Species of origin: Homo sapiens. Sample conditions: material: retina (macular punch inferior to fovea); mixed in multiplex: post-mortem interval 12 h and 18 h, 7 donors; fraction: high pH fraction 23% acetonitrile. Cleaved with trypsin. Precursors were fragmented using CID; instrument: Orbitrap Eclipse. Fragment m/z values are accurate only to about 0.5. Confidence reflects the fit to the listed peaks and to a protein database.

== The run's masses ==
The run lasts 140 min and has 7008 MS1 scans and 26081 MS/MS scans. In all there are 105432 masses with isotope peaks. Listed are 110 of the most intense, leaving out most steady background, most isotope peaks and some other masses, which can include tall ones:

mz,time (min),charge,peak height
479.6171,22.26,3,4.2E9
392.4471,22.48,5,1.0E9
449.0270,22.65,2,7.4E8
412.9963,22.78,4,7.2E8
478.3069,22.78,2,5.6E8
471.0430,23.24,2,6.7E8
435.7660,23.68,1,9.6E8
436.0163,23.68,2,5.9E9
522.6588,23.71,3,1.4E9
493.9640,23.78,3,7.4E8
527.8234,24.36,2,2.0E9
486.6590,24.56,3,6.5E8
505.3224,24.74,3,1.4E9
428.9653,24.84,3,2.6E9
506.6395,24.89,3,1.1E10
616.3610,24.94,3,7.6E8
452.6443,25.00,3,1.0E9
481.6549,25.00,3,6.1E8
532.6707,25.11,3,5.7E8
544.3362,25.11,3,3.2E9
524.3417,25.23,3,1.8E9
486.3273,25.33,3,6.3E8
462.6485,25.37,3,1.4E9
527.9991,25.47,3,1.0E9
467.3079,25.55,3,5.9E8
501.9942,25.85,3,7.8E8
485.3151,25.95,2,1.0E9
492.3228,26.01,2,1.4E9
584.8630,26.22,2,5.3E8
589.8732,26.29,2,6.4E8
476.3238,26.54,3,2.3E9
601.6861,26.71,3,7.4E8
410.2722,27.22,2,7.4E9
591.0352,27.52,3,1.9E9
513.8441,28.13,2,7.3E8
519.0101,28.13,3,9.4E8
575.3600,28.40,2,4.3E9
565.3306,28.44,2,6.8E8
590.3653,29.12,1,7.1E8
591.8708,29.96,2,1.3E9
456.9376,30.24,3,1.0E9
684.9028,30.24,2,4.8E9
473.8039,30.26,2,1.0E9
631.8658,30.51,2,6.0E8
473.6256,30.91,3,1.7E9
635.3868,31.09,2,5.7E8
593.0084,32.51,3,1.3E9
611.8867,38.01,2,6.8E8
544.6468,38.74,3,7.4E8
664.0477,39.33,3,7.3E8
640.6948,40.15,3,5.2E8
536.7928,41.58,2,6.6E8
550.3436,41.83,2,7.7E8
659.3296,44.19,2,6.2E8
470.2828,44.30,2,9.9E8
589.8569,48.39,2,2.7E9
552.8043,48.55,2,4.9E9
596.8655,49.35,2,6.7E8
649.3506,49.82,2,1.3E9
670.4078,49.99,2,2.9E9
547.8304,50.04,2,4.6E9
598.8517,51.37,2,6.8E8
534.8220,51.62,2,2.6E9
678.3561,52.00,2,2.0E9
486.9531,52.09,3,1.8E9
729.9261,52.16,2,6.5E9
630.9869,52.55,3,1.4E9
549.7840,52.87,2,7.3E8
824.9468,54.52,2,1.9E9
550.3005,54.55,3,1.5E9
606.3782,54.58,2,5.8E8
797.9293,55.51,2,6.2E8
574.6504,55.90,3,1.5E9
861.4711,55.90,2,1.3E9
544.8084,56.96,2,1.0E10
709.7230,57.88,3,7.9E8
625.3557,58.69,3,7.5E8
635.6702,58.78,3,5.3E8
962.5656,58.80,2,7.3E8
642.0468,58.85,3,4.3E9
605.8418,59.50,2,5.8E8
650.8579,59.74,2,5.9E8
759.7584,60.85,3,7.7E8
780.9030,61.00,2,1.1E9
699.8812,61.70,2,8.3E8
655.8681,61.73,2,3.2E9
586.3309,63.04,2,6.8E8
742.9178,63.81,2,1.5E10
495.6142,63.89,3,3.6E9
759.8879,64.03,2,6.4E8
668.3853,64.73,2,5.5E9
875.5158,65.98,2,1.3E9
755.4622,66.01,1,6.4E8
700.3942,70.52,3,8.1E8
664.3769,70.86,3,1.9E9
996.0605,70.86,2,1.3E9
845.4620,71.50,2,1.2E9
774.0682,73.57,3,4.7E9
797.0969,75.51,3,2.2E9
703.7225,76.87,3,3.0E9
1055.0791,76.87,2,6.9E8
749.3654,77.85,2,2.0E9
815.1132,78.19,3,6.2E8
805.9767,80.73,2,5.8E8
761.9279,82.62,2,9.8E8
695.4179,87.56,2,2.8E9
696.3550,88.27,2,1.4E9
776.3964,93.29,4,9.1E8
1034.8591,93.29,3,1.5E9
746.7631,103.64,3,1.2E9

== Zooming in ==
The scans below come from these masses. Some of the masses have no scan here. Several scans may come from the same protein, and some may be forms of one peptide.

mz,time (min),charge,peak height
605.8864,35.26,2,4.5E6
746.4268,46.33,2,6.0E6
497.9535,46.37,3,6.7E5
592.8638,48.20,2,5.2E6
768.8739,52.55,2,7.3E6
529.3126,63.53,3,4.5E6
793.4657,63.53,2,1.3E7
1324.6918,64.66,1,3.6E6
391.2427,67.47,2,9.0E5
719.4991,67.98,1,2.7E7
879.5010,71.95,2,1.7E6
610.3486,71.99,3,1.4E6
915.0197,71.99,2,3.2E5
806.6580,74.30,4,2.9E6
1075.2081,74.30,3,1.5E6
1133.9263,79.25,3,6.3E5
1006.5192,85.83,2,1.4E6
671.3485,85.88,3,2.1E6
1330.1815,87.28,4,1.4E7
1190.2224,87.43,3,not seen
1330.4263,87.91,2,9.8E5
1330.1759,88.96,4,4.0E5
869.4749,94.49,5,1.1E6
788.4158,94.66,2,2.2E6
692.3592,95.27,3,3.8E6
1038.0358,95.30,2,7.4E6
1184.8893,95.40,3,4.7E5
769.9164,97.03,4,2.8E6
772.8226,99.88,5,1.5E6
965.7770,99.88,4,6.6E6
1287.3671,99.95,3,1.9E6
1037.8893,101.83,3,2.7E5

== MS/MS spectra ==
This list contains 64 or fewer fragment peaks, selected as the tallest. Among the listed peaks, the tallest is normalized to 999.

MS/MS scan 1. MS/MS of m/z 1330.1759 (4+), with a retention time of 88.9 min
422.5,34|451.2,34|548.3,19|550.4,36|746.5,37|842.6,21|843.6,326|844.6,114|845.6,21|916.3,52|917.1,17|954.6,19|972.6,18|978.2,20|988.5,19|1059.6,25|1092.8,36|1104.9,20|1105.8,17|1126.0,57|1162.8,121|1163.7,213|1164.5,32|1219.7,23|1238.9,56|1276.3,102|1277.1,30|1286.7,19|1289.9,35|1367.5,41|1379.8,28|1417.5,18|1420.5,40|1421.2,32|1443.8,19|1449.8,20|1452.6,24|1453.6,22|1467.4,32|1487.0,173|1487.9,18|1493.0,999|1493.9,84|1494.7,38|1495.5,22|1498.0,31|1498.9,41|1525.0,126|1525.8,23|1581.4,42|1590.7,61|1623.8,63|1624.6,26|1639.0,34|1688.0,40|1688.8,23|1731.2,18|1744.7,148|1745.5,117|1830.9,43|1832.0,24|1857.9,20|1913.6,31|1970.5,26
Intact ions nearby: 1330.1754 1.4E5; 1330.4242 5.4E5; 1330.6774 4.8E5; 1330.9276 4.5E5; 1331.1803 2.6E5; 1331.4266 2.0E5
Hits:
  [TMTpro]-QDMGEEAEEEPQK[TMTpro]VN[Deamidated]GEVSHVDIDVLPQIIC[Carbamidomethyl]C[Carbamidomethyl]SEPPVVK[TMTpro] (confidence 70%)
  anything else (confidence 30%)
Ions assigned:
y5++	422.5
y1+	451.2
b2+	548.3
y2+	550.4
y4+	746.5
y5+	843.6
y5+ isotope	844.6
y6+	972.6
y7+	1059.6
b15++	1162.8
b26+++	1163.7
y8+	1219.7
b29+++	1276.3
y9+	1379.8
b10+	1452.6
b10+ isotope	1453.6
y10+	1493.0
y10+ isotope	1493.9
y24++	1498.0
b35+++	1525.0
b25++	1688.0
b26++	1744.7
y13+	1830.9
y13+ isotope	1832.0
b29++	1913.6
b30++	1970.5

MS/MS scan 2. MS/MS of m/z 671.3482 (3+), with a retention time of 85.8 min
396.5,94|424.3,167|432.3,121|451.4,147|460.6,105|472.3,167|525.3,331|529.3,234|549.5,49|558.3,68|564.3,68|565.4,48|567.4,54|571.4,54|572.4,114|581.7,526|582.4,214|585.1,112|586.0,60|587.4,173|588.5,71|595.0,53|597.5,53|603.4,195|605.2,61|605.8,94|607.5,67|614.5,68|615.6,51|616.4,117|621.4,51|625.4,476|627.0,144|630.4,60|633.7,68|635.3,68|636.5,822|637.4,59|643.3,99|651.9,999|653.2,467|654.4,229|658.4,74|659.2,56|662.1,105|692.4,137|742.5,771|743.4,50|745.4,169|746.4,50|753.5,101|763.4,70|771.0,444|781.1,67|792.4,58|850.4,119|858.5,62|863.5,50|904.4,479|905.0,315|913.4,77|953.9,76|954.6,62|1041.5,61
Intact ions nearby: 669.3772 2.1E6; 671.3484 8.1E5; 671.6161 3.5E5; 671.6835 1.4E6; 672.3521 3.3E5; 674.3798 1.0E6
Hits:
  [TMTpro]-DFPGAAGEISAYGPGLVS (confidence 90%)
Ions assigned:
y5+	472.3
y6+	529.3
b2+	567.4
b9++	581.7
b10-H2O++	616.4
b10++	625.4
a3+	636.5
b11-H2O++	651.9
y7+	692.4
b12++	742.5
y8-H2O+	745.4
y8-H2O+ isotope	746.4
y8+	763.4
b13++	771.0
b5+	792.4
y9+	850.4
b6+	863.5
b16++	904.4

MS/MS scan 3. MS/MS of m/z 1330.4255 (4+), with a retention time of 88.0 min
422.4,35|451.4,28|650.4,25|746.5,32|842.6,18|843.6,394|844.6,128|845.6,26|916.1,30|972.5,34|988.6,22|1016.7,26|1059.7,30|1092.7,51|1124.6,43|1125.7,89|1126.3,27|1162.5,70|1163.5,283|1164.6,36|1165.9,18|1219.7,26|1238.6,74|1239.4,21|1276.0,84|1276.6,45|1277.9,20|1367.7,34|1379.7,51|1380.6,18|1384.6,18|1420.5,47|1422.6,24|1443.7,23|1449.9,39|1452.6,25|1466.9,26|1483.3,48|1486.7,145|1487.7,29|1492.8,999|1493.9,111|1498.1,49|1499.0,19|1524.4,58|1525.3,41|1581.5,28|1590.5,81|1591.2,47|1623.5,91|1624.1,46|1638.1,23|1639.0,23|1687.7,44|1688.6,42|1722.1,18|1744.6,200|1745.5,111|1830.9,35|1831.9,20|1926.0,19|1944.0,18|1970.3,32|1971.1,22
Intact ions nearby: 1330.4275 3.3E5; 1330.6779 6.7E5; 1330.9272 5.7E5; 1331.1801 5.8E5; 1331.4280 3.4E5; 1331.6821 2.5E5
Hits:
  [TMTpro]-QDMGEEAEEEPQK[TMTpro]VN[Deamidated]GEVSHVDIDVLPQIIC[Carbamidomethyl]C[Carbamidomethyl]SEPPVVK[TMTpro] isolated at M+1 (confidence 85%)
  anything else (confidence 15%)
Ions assigned:
y5++	422.4
y1+	451.4
y4+	746.5
y5+	843.6
y5+ isotope	844.6
y13++	916.1
y7+	1059.7
b25+++	1125.7
b15++	1162.5
b26+++	1163.5
y8+	1219.7
b29+++	1276.0
y9+	1379.7
y9+ isotope	1380.6
b10+	1452.6
b21++	1466.9
b34-H2O+++ or b34-NH3+++	1486.7
y10+	1492.8
y10+ isotope	1493.9
y24++	1498.1
b22++	1524.4
b37+++	1590.5
b38+++ or y38-H2O+++	1623.5
b25++	1687.7
b26++	1744.6
y13+	1830.9
y13+ isotope	1831.9
y14+	1944.0
b30++	1970.3

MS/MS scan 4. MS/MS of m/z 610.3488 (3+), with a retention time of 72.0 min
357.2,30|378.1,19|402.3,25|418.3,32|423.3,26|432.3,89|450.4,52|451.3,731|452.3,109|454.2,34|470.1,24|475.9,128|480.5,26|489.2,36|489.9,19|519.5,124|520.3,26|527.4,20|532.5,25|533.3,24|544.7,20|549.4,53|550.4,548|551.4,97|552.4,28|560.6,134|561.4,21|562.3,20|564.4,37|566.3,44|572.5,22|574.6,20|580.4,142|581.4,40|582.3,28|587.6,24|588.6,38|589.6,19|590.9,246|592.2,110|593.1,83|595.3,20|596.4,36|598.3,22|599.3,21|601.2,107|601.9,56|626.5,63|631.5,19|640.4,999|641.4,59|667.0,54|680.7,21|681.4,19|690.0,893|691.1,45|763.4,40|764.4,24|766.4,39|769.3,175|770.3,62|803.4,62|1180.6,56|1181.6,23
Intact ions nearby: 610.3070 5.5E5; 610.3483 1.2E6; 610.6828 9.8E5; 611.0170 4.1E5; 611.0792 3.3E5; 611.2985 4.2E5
Hits:
  [TMTpro]-IAQDAFDDVVK[TMTpro] (confidence 99%)
Ions assigned:
b5++	402.3
b1+	418.3
y1+	451.3
y1+ isotope	452.3
b6++	475.9
b2+	489.2
y7++	549.4
y2+	550.4
y2+ isotope	551.4
b8++	590.9
b9++	640.4
b10++	690.0
b5+	803.4
b8+	1180.6
b8+ isotope	1181.6

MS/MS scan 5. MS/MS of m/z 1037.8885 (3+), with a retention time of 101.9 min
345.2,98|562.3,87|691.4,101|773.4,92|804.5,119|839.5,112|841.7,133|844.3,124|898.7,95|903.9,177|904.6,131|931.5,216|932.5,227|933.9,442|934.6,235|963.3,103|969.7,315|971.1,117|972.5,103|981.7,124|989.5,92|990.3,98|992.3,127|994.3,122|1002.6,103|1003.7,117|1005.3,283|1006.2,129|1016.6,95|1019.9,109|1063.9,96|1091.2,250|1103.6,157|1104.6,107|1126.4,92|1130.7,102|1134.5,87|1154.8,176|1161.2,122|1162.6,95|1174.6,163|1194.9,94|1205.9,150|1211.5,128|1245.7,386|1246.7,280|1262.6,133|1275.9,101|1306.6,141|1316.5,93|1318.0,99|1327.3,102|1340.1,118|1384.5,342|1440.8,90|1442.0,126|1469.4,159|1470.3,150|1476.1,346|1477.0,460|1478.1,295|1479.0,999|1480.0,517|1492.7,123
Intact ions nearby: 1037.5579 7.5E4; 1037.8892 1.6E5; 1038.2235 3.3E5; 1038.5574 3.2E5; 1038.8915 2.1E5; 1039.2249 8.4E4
Hits:
  [TMTpro]-QEELGAVVDK[TMTpro]EMAATSAAIEDAVR (confidence 99%)
Ions assigned:
y3+	345.2
b2+	562.3
b3+	691.4
y7+	773.4
b4+	804.5
b10++	839.5
y9+	931.5
b6+	932.5
y15++	933.9
b12++	969.7
b13++	1005.3
b15++	1091.2
y11+	1103.6
y11+ isotope	1104.6
y19++	1126.4
b8+	1130.7
b16++	1134.5
y20++	1154.8
b17-H2O++	1161.2
y12+	1174.6
b18++	1205.9
y21++	1211.5
b9+	1245.7
b9+ isotope	1246.7
y22++	1275.9
y23++	1340.1
b21++	1384.5
b23++	1469.4

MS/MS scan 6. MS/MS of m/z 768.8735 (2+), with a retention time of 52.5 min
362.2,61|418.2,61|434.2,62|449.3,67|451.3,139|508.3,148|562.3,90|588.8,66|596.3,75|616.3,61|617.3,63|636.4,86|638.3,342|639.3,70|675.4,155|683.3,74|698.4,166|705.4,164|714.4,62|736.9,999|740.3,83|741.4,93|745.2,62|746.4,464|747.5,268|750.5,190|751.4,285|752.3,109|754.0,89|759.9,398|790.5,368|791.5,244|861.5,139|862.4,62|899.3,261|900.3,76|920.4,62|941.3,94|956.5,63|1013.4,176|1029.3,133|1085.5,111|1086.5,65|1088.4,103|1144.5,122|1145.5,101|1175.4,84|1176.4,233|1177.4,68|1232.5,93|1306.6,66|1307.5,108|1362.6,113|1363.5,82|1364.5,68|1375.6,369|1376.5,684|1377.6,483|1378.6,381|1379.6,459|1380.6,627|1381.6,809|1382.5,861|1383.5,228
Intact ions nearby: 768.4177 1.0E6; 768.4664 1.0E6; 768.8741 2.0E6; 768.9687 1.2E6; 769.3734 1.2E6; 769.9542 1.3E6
Hits:
  [TMTpro]-GSFSSENYWR (confidence 90%)
Ions assigned:
b1+	362.2
b2+	449.3
b3+	596.3
y4+	638.3
y4+ isotope	639.3
b4+	683.3
p-H2O++	759.9
b6+	899.3
b6+ isotope	900.3
y7+	941.3
b7+	1013.4
y8+	1088.4
y9+	1175.4
b8+	1176.4
b8+ isotope	1177.4
b9+	1362.6
b9+ isotope	1363.5

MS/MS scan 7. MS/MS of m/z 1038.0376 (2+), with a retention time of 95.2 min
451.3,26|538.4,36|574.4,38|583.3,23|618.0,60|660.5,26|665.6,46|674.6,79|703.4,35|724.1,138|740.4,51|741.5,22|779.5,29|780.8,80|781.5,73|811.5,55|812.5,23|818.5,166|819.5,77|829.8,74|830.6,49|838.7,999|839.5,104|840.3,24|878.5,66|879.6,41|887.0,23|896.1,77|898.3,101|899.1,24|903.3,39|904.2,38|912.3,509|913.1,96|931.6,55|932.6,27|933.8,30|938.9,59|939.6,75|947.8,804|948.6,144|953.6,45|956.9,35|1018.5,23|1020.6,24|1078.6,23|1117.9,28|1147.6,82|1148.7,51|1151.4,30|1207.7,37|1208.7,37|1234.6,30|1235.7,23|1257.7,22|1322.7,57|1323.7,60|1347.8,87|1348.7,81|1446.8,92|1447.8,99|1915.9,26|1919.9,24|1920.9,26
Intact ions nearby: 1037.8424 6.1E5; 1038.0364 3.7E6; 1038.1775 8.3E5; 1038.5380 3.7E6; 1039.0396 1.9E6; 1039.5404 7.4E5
Hits:
  [TMTpro]-RLEDLSESIVNDFAY (confidence 99%)
Ions assigned:
b2+	574.4
b3+	703.4
b10++	724.1
b11++	780.8
b4+	818.5
b4+ isotope	819.5
b12++	838.7
b13++	912.3
b5+	931.6
b5+ isotope	932.6
b14++	947.8
b6+	1018.5
b7+	1147.6
b7+ isotope	1148.7
b8+	1234.6
b8+ isotope	1235.7
y11+	1257.7
b9+	1347.8
b9+ isotope	1348.7
b10+	1446.8
b10+ isotope	1447.8

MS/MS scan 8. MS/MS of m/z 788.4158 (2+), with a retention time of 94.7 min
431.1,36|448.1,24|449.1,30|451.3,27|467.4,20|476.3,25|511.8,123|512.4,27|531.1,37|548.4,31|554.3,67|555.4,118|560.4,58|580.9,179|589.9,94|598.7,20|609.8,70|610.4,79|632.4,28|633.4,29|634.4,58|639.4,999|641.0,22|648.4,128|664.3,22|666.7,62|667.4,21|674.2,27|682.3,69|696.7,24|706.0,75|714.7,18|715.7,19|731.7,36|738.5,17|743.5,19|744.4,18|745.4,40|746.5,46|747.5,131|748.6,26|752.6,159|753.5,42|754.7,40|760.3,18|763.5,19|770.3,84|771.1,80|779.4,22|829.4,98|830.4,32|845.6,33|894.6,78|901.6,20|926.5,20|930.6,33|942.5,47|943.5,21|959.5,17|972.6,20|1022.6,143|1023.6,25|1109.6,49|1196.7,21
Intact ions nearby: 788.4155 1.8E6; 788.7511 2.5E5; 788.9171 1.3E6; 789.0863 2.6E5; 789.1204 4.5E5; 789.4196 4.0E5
Hits:
  [TMTpro]-ESIIFGASSVDF (confidence 99%)
Ions assigned:
y5+	554.3
b3+	634.4
y7-H2O+	664.3
y7+	682.3
b4+	747.5
b4+ isotope	748.6
y8+	829.4
y8+ isotope	830.4
b5+	894.6
y9+	942.5
y9+ isotope	943.5
b7+	1022.6
b7+ isotope	1023.6
b8+	1109.6
b9+	1196.7

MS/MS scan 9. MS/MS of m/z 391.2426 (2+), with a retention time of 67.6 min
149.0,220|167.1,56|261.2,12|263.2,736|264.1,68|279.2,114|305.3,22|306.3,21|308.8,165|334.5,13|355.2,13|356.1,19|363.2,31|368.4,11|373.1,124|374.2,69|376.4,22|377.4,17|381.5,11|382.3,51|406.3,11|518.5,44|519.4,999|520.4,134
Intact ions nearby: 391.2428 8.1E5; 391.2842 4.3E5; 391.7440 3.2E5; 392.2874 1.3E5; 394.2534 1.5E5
Hits: unidentified

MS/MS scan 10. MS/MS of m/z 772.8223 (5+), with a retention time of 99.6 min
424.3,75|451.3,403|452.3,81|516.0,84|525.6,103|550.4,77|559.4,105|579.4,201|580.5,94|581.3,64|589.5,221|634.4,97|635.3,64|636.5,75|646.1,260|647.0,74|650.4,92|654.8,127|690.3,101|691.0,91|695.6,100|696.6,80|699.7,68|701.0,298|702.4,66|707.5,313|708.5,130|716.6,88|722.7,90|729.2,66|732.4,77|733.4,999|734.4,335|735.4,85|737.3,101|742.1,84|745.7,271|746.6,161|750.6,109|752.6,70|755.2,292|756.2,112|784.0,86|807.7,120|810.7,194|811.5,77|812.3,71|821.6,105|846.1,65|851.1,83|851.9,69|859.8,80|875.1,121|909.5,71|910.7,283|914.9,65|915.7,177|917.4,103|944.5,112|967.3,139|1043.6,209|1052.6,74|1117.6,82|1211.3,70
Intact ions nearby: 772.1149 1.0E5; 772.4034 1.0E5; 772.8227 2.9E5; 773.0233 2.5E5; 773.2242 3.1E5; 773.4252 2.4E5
Hits:
  [TMTpro]-EEAVPEASPVTQAGASVITVETVIQENVGAQK[TMTpro] (confidence 99%)
Ions assigned:
y1+	451.3
y1+ isotope	452.3
y7++	525.6
y2+	579.4
y2+ isotope	580.5
y8++	589.5
b3+	634.4
y9++	646.1
y3+	650.4
y10++	695.6
y4+	707.5
y4+ isotope	708.5
b4+	733.4
b4+ isotope	734.4
y12++	810.7
y14++	910.7
y15++	967.3
b8+	1117.6

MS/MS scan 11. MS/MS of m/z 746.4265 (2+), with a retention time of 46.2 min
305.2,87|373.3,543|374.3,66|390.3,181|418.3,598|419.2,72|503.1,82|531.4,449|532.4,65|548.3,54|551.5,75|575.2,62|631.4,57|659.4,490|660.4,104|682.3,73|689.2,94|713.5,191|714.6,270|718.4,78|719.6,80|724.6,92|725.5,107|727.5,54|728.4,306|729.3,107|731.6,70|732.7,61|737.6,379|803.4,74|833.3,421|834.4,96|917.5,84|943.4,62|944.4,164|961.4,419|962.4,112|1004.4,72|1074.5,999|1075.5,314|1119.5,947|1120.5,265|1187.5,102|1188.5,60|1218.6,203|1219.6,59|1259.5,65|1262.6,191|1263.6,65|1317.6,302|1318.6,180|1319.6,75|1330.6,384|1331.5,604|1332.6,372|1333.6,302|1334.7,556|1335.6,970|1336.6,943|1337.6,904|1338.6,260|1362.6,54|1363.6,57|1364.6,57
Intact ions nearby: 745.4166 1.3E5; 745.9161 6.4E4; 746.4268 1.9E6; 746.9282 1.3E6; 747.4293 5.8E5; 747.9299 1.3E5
Hits:
  [TMTpro]-LLQSGNSDVVR (confidence 99%)
Ions assigned:
y3+	373.3
y3+ isotope	374.3
a1+	390.3
b1+	418.3
b1+ isotope	419.2
b2+	531.4
b2+ isotope	532.4
y5+	575.2
a3+	631.4
b3+	659.4
b3+ isotope	660.4
y6+	689.2
a4+	718.4
b4-H2O+	728.4
p-H2O++	737.6
b5+	803.4
y8+	833.3
y8+ isotope	834.4
b6+	917.5
y9-H2O+	943.4
y9-NH3+	944.4
y9+	961.4
y9+ isotope	962.4
b7+	1004.4
y10+	1074.5
y10+ isotope	1075.5
b8+	1119.5
b8+ isotope	1120.5
b9+	1218.6
b9+ isotope	1219.6
b10+	1317.6
b10+ isotope	1318.6

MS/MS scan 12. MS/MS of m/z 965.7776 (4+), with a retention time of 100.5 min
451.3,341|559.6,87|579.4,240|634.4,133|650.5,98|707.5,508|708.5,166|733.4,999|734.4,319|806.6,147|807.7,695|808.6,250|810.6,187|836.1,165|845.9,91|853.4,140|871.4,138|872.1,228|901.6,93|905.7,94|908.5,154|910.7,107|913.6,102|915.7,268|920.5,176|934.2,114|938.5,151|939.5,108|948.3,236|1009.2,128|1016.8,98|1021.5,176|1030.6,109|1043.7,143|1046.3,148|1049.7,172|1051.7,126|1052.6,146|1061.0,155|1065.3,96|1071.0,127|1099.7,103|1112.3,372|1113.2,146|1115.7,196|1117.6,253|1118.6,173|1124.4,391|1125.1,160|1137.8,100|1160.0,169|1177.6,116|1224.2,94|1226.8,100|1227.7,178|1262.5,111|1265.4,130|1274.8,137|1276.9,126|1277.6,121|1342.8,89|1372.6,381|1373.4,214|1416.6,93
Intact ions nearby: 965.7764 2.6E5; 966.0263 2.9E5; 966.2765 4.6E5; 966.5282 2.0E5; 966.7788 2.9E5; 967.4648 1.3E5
The same neutral mass as scan 10, in a different charge state. The peaks in common include that scan's b4+, b8+, y1+, y2+, y3+, y4+, y12++ and y14++.
Hits:
  [TMTpro]-EEAVPEASPVTQAGASVITVETVIQENVGAQK[TMTpro] (confidence 99%)
Ions assigned:
y1+	451.3
y2+	579.4
b3+	634.4
y3+	650.5
y4+	707.5
y4+ isotope	708.5
b4+	733.4
b4+ isotope	734.4
y5+	806.6
b13++	807.7
y12++	810.6
y14++	910.7
y6+	920.5
y16++	1016.8
b18++	1021.5
b7+	1030.6
y7+	1049.7
b20-H2O++	1112.3
b8+	1117.6
b8+ isotope	1118.6
y19++	1124.4
y20++	1160.0
y8+	1177.6
y24++	1372.6

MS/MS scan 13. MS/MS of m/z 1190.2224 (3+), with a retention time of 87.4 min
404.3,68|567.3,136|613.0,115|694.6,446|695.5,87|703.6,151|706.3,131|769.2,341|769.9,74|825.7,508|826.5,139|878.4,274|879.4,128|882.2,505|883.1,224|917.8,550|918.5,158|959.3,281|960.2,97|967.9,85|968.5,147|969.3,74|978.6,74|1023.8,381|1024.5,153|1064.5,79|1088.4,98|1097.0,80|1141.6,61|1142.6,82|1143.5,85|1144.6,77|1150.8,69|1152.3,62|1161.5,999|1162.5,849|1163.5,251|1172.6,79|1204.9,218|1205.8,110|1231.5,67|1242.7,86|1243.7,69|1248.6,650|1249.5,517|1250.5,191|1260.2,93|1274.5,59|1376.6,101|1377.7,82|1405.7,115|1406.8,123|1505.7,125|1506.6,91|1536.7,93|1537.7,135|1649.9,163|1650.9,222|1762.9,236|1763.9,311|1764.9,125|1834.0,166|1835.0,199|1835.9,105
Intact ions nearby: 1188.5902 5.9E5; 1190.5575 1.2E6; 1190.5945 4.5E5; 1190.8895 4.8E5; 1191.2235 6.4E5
Hits:
  [TMTpro]-VYPGEQYTYMLLATEEQSPGEGDGNC[Carbamidomethyl]VTR (confidence 99%)
Ions assigned:
b1+	404.3
b2+	567.3
y6+	706.3
b10++	769.2
b11++	825.7
y8+	878.4
y8+ isotope	879.4
b12++	882.2
b13++	917.8
b14++	968.5
b6+	978.6
b15-H2O++	1023.8
y10+	1064.5
b16++	1097.0
b7+	1141.6
y11-H2O+	1143.5
b17-H2O++	1152.3
y11+	1161.5
y11+ isotope	1162.5
b18++	1204.9
y12-NH3+	1231.5
b8+	1242.7
b8+ isotope	1243.7
y12+	1248.6
y12+ isotope	1249.5
y13+	1376.6
y13+ isotope	1377.7
b9+	1405.7
b9+ isotope	1406.8
y14+	1505.7
y14+ isotope	1506.6
b10+	1536.7
b11+	1649.9
b12+	1762.9
b12+ isotope	1763.9
b13+	1834.0
b13+ isotope	1835.0

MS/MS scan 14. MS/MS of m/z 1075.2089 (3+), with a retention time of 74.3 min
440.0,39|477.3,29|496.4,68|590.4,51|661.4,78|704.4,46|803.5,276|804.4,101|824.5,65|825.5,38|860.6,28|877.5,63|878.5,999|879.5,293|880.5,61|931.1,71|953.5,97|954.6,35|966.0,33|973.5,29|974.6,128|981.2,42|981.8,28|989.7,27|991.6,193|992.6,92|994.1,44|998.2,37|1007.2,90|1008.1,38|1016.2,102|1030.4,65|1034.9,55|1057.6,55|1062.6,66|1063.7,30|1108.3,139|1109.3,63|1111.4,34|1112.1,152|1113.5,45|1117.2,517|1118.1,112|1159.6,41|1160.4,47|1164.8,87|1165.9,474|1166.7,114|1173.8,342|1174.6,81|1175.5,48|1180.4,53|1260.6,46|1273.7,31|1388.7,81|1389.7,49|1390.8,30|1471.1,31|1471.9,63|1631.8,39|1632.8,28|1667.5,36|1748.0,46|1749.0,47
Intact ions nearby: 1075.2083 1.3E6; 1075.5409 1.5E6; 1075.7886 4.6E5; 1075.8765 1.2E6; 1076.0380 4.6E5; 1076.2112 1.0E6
Hits:
  [TMTpro]-TALAYEC[Carbamidomethyl]FQDQDNSTLALPSDQK[TMTpro] (confidence 99%)
Ions assigned:
b2+	477.3
y6++	496.4
b3+	590.4
b4+	661.4
b5+	824.5
b5+ isotope	825.5
y5+	878.5
y5+ isotope	879.5
b13++	931.1
b6+	953.5
b6+ isotope	954.6
b14++	974.6
y6+	991.6
y6+ isotope	992.6
b15-H2O++	1016.2
y7+	1062.6
y7+ isotope	1063.7
b17-H2O++	1108.3
b7+	1113.5
b17++	1117.2
b18-H2O++	1164.8
b18++	1173.8
b8+	1260.6
b9+	1388.7
b9+ isotope	1389.7
b11+	1631.8
b11+ isotope	1632.8

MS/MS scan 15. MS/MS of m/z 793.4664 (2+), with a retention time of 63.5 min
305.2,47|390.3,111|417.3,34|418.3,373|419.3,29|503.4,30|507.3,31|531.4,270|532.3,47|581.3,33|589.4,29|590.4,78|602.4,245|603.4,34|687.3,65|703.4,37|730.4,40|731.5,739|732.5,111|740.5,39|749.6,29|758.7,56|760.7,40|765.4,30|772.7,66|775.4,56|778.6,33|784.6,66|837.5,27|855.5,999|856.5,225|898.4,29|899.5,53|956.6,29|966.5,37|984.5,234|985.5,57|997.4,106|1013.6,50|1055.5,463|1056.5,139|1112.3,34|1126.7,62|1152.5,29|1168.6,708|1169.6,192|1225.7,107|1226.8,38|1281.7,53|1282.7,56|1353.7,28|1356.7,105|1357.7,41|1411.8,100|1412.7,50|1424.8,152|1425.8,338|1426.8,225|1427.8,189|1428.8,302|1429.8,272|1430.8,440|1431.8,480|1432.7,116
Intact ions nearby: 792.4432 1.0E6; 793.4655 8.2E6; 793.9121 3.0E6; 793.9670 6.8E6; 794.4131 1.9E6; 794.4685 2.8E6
Hits:
  [TMTpro]-LLAEPAGGLVGER (confidence 99%)
Ions assigned:
a1+	390.3
b1+	418.3
b1+ isotope	419.3
a2+	503.4
b2+	531.4
b2+ isotope	532.3
b3+	602.4
b3+ isotope	603.4
y7+	687.3
a4+	703.4
b4+	731.5
b4+ isotope	732.5
y8-H2O+	740.5
p-H2O++	784.6
y9-H2O+	837.5
y9+	855.5
y9+ isotope	856.5
b6+	899.5
b7+	956.6
y10-H2O+	966.5
y10+	984.5
y10+ isotope	985.5
b8+	1013.6
y11+	1055.5
y11+ isotope	1056.5
b9+	1126.7
y12+	1168.6
y12+ isotope	1169.6
b10+	1225.7
b10+ isotope	1226.8
b11+	1282.7
b12+	1411.8
b12+ isotope	1412.7

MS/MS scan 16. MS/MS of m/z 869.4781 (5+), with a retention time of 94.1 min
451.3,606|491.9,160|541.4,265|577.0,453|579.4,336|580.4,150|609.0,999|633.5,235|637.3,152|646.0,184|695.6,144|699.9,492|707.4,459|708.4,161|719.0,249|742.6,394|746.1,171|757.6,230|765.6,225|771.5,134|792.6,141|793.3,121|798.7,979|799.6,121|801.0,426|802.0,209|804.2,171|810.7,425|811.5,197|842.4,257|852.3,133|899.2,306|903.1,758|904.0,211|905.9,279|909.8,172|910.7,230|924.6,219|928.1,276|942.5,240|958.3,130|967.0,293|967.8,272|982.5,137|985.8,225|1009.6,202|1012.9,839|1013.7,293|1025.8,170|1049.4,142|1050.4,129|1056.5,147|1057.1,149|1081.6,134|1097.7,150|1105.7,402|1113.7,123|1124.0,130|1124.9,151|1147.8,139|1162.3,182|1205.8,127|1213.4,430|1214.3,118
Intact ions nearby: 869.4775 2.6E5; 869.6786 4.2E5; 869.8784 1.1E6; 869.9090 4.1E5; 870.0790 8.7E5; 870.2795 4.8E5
Compared with scan 12, this peptide measures about 483.27 Da heavier. Recurring here: that scan's y1+, y2+, y4+, y12++, y14++ and y19++.
Hits:
  [TMTpro]-VVEREEAVPEASPVTQAGASVITVETVIQENVGAQK[TMTpro] (confidence 90%)
Ions assigned:
y1+	451.3
y2+	579.4
y2+ isotope	580.4
b8++	609.0
y9++	646.0
y10++	695.6
y4+	707.4
y4+ isotope	708.4
y11++	746.1
b11++	757.6
b12++	801.0
y12++	810.7
b14++	899.2
y14++	910.7
b17++ or y7+	1049.4
y19++	1124.0

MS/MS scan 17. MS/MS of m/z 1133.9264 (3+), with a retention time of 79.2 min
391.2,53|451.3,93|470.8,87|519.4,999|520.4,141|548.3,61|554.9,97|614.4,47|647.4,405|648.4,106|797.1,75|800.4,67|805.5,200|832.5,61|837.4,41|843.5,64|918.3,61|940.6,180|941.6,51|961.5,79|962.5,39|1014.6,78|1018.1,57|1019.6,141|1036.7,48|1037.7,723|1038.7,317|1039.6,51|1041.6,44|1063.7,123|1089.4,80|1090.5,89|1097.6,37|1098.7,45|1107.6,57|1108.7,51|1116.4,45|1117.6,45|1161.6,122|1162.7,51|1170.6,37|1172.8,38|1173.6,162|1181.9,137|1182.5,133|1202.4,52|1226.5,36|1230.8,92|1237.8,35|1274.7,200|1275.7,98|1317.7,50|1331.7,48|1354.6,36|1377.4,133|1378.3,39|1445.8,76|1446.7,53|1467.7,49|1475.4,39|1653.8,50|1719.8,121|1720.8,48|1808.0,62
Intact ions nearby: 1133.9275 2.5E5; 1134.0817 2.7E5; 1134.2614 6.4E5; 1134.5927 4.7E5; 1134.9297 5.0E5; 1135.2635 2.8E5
Hits:
  [TMTpro]-QSVNVESILGNSC[Carbamidomethyl]DPEEEAPPPVPVK[TMTpro] (confidence 99%)
Ions assigned:
y1+	451.3
y6++	470.8
y7++	519.4
y8++	554.9
y3+	647.4
y3+ isotope	648.4
y12++	797.1
b5+	832.5
y5+	843.5
y6+	940.6
y6+ isotope	941.6
b6+	961.5
b6+ isotope	962.5
y7-H2O+	1019.6
y7+	1037.7
y7+ isotope	1038.7
y17++	1063.7
b8+	1161.6
b8+ isotope	1162.7
b19++	1181.9
b20++	1230.8
y9+	1237.8
b9+	1274.7
b9+ isotope	1275.7
b10+	1331.7
b23++	1377.4
b11+	1445.8
b11+ isotope	1446.7
b14+	1808.0

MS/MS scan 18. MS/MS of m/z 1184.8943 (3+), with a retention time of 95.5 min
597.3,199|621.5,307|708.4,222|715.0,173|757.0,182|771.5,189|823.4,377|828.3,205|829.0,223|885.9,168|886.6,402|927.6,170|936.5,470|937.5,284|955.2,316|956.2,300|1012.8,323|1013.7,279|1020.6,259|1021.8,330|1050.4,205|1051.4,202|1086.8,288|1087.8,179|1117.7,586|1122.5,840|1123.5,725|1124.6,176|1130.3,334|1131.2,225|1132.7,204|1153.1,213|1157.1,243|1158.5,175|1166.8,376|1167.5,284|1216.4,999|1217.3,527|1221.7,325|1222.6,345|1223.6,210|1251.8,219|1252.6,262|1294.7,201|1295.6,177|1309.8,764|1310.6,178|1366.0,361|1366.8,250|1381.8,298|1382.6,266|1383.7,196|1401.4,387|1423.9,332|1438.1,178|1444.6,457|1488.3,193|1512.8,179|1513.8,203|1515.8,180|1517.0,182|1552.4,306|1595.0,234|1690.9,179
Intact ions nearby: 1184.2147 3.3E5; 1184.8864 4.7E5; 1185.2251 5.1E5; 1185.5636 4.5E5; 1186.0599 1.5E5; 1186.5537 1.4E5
Hits:
  [TMTpro]-EYPPAHIEWLDDTSC[Carbamidomethyl]NVVWLDEMTATR (confidence 90%)
Ions assigned:
b2+	597.3
b8++	621.5
y6+	708.4
y7+	823.4
b12++	885.9
b13-H2O++	927.6
y8+	936.5
y8+ isotope	937.5
y9+	1122.5
y9+ isotope	1123.5
b17++	1166.8
b18++	1216.4
y10+	1221.7
b20++	1366.0
y23++	1381.8
a10+	1512.8
b24-H2O++ or y13+	1595.0

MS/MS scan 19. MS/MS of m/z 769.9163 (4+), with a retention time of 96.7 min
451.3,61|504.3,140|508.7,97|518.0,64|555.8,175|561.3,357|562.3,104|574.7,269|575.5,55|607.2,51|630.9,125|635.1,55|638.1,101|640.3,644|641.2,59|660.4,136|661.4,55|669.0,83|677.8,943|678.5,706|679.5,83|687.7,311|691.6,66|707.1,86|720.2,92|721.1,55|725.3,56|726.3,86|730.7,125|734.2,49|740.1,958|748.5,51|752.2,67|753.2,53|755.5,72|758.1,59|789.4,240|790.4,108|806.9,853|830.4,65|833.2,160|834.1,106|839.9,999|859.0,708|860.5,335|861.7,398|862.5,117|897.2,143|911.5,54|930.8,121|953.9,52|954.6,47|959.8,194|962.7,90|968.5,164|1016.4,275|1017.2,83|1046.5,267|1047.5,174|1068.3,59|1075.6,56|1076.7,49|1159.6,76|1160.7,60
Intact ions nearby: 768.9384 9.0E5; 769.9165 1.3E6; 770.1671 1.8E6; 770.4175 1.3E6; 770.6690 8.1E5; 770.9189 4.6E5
Hits:
  [TMTpro]-ERGPEEEHLGILGPVIWAEVGDTIR (confidence 99%)
Ions assigned:
y4+	504.3
b12+++	555.8
y5+	561.3
y5+ isotope	562.3
b13+++	574.7
b15+++	640.3
y6+	660.4
y6+ isotope	661.4
y12++	678.5
b9++	691.6
y13++	707.1
b10++	720.2
b17+++	740.1
y7+	789.4
y7+ isotope	790.4
b19+++	806.9
b12++	833.2
y8+	860.5
b13++	861.7
b23+++	930.8
b15++	959.8
b24+++	968.5
b16++	1016.4
y9+	1046.5
y9+ isotope	1047.5
y10+	1159.6
y10+ isotope	1160.7

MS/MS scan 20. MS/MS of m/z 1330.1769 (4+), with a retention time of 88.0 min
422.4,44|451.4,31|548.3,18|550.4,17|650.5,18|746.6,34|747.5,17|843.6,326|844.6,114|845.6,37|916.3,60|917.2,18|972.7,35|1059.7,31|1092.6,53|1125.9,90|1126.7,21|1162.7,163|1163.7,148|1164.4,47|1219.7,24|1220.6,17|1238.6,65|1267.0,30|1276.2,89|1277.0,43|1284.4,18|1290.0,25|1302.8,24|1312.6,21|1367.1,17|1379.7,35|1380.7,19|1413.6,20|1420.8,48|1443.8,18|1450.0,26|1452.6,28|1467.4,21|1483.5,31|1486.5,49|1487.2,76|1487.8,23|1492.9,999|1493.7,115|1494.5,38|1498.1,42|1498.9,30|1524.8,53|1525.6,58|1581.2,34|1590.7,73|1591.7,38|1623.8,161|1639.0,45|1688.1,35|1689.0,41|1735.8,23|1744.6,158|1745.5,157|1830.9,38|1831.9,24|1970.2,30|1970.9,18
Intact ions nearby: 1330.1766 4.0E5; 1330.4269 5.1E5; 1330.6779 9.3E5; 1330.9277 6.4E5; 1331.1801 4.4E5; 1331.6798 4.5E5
Hits:
  [TMTpro]-QDMGEEAEEEPQK[TMTpro]VN[Deamidated]GEVSHVDIDVLPQIIC[Carbamidomethyl]C[Carbamidomethyl]SEPPVVK[TMTpro] (confidence 85%)
  anything else (confidence 15%)
Ions assigned:
y5++	422.4
y1+	451.4
b2+	548.3
y2+	550.4
y4+	746.6
y4+ isotope	747.5
y5+	843.6
y5+ isotope	844.6
y13++	916.3
y7+	1059.7
b25+++	1125.9
b15++	1162.7
y8+	1219.7
y8+ isotope	1220.6
b29+++	1276.2
y20-H2O++	1302.8
y9+	1379.7
y9+ isotope	1380.7
b10+	1452.6
y10+	1492.9
y10+ isotope	1493.7
y24++	1498.1
b25++	1688.1
b26++	1744.6
y13+	1830.9
y13+ isotope	1831.9
b30++	1970.2

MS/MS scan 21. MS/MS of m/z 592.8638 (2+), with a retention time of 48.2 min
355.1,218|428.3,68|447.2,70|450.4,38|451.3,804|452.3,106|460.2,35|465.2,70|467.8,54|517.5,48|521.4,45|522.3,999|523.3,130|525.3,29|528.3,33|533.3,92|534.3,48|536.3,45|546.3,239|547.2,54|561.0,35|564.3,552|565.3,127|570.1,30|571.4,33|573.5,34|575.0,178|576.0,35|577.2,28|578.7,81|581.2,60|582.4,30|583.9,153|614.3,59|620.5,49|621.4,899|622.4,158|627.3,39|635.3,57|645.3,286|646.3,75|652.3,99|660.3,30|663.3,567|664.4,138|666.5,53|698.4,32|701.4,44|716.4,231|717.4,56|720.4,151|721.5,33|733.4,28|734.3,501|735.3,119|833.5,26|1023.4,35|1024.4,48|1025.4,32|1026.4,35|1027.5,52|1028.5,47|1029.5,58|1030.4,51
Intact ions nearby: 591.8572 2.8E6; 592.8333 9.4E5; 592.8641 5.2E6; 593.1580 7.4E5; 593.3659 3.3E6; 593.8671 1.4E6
Hits:
  SYTLVVAK[TMTpro] (confidence 99%)
Ions assigned:
b4-H2O+	447.2
y1+	451.3
y1+ isotope	452.3
b4+	465.2
y2+	522.3
y2+ isotope	523.3
a5+	536.3
b5-H2O+	546.3
b5-H2O+ isotope	547.2
b5+	564.3
b5+ isotope	565.3
p-H2O++	583.9
y3+	621.4
y3+ isotope	622.4
a6+	635.3
b6-H2O+	645.3
b6-H2O+ isotope	646.3
b6+	663.3
b6+ isotope	664.4
b7-H2O+	716.4
b7-H2O+ isotope	717.4
y4+	720.4
y4+ isotope	721.5
b7+	734.3
b7+ isotope	735.3
y5+	833.5

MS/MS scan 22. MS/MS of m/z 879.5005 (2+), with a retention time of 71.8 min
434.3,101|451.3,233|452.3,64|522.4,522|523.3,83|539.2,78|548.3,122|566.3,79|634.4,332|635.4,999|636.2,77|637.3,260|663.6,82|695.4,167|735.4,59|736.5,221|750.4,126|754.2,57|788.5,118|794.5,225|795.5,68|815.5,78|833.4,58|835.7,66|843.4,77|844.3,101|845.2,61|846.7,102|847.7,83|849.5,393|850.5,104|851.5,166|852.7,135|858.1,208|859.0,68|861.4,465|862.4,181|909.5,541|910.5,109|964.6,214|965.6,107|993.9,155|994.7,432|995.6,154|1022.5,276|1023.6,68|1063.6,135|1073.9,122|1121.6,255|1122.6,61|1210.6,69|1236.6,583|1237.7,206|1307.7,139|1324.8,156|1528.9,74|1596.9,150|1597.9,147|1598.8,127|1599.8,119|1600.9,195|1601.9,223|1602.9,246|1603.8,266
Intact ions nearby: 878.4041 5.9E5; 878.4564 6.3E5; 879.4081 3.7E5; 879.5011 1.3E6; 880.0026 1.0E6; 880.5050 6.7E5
Hits:
  [TMTpro]-ENFVDIVDAK[TMTpro] (confidence 99%)
Ions assigned:
b1+	434.3
y1+	451.3
y1+ isotope	452.3
y2+	522.4
y2+ isotope	523.3
b2+	548.3
y3+	637.3
b3+	695.4
y4+	736.5
b4+	794.5
b4+ isotope	795.5
y5+	849.5
y5+ isotope	850.5
b5+	909.5
b5+ isotope	910.5
y6+	964.6
y6+ isotope	965.6
b6+	1022.5
b6+ isotope	1023.6
y7+	1063.6
b7+	1121.6
b7+ isotope	1122.6
y8+	1210.6
b8+	1236.6
b8+ isotope	1237.7
b9+	1307.7
y9+	1324.8

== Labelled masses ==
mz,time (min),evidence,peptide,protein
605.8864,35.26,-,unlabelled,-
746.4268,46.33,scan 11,[TMTpro]-LLQSGNSDVVR,PKP1
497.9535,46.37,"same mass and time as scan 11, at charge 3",[TMTpro]-LLQSGNSDVVR,PKP1
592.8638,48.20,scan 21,SYTLVVAK[TMTpro],EPB41L2
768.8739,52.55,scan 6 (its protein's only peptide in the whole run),[TMTpro]-GSFSSENYWR,ALKBH5 (rests on one peptide)
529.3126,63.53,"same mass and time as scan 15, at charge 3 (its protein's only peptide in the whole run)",[TMTpro]-LLAEPAGGLVGER,ITPK1 (rests on one peptide)
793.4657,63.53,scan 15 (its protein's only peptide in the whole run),[TMTpro]-LLAEPAGGLVGER,ITPK1 (rests on one peptide)
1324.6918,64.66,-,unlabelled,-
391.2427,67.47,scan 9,unlabelled,-
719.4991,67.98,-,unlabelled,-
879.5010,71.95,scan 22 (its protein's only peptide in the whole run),[TMTpro]-ENFVDIVDAK[TMTpro],COA1 (rests on one peptide)
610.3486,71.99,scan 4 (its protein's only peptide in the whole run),[TMTpro]-IAQDAFDDVVK[TMTpro],FMNL2 (rests on one peptide)
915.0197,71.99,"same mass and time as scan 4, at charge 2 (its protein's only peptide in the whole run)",[TMTpro]-IAQDAFDDVVK[TMTpro],FMNL2 (rests on one peptide)
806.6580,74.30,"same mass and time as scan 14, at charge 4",[TMTpro]-TALAYEC[Carbamidomethyl]FQDQDNSTLALPSDQK[TMTpro],PKP1
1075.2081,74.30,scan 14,[TMTpro]-TALAYEC[Carbamidomethyl]FQDQDNSTLALPSDQK[TMTpro],PKP1
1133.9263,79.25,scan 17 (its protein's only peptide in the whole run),[TMTpro]-QSVNVESILGNSC[Carbamidomethyl]DPEEEAPPPVPVK[TMTpro],PAG1 (rests on one peptide)
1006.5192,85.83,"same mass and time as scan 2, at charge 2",[TMTpro]-DFPGAAGEISAYGPGLVS,EPB41L2
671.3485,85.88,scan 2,[TMTpro]-DFPGAAGEISAYGPGLVS,EPB41L2
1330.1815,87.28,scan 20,[TMTpro]-QDMGEEAEEEPQK[TMTpro]VN[Deamidated]GEVSHVDIDVLPQIIC[Carbamidomethyl]C[Carbamidomethyl]SEPPVVK[TMTpro],EPB41L2
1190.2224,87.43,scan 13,[TMTpro]-VYPGEQYTYMLLATEEQSPGEGDGNC[Carbamidomethyl]VTR,CP
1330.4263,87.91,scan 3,[TMTpro]-QDMGEEAEEEPQK[TMTpro]VN[Deamidated]GEVSHVDIDVLPQIIC[Carbamidomethyl]C[Carbamidomethyl]SEPPVVK[TMTpro] isolated at M+1,EPB41L2
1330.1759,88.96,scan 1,[TMTpro]-QDMGEEAEEEPQK[TMTpro]VN[Deamidated]GEVSHVDIDVLPQIIC[Carbamidomethyl]C[Carbamidomethyl]SEPPVVK[TMTpro] (uncertain),"EPB41L2, if the peptide is right"
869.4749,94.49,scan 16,[TMTpro]-VVEREEAVPEASPVTQAGASVITVETVIQENVGAQK[TMTpro],EPB41L2
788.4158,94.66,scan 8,[TMTpro]-ESIIFGASSVDF,GNB5
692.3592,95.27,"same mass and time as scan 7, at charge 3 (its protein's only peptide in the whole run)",[TMTpro]-RLEDLSESIVNDFAY,TMED10 (rests on one peptide)
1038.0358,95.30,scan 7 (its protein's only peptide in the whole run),[TMTpro]-RLEDLSESIVNDFAY,TMED10 (rests on one peptide)
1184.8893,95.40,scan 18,[TMTpro]-EYPPAHIEWLDDTSC[Carbamidomethyl]NVVWLDEMTATR,NCBP3
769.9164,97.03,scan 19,[TMTpro]-ERGPEEEHLGILGPVIWAEVGDTIR,CP
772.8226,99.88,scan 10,[TMTpro]-EEAVPEASPVTQAGASVITVETVIQENVGAQK[TMTpro],EPB41L2
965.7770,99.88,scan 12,[TMTpro]-EEAVPEASPVTQAGASVITVETVIQENVGAQK[TMTpro],EPB41L2
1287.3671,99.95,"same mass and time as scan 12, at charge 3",[TMTpro]-EEAVPEASPVTQAGASVITVETVIQENVGAQK[TMTpro],EPB41L2
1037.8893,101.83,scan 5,[TMTpro]-QEELGAVVDK[TMTpro]EMAATSAAIEDAVR,HIP1R

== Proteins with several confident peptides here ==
- Scans 2, 3, 10, 12, 16, 20 and 21: 5 peptides of Band 4.1-like protein 2 (EPB41L2, O43491). These scans cover residues 87-94, 566-583, 787-822 and 836-874 of its 1005 residues. Scan 1 may belong here too.
- Scans 11 and 14: 2 peptides of Plakophilin-1 (PKP1, Q13835). These scans cover residues 8-30 and 603-613 of its 747 residues.
- Scans 13 and 19: 2 peptides of Ceruloplasmin (CP, P00450). These scans cover residues 149-177 and 438-462 of its 1065 residues.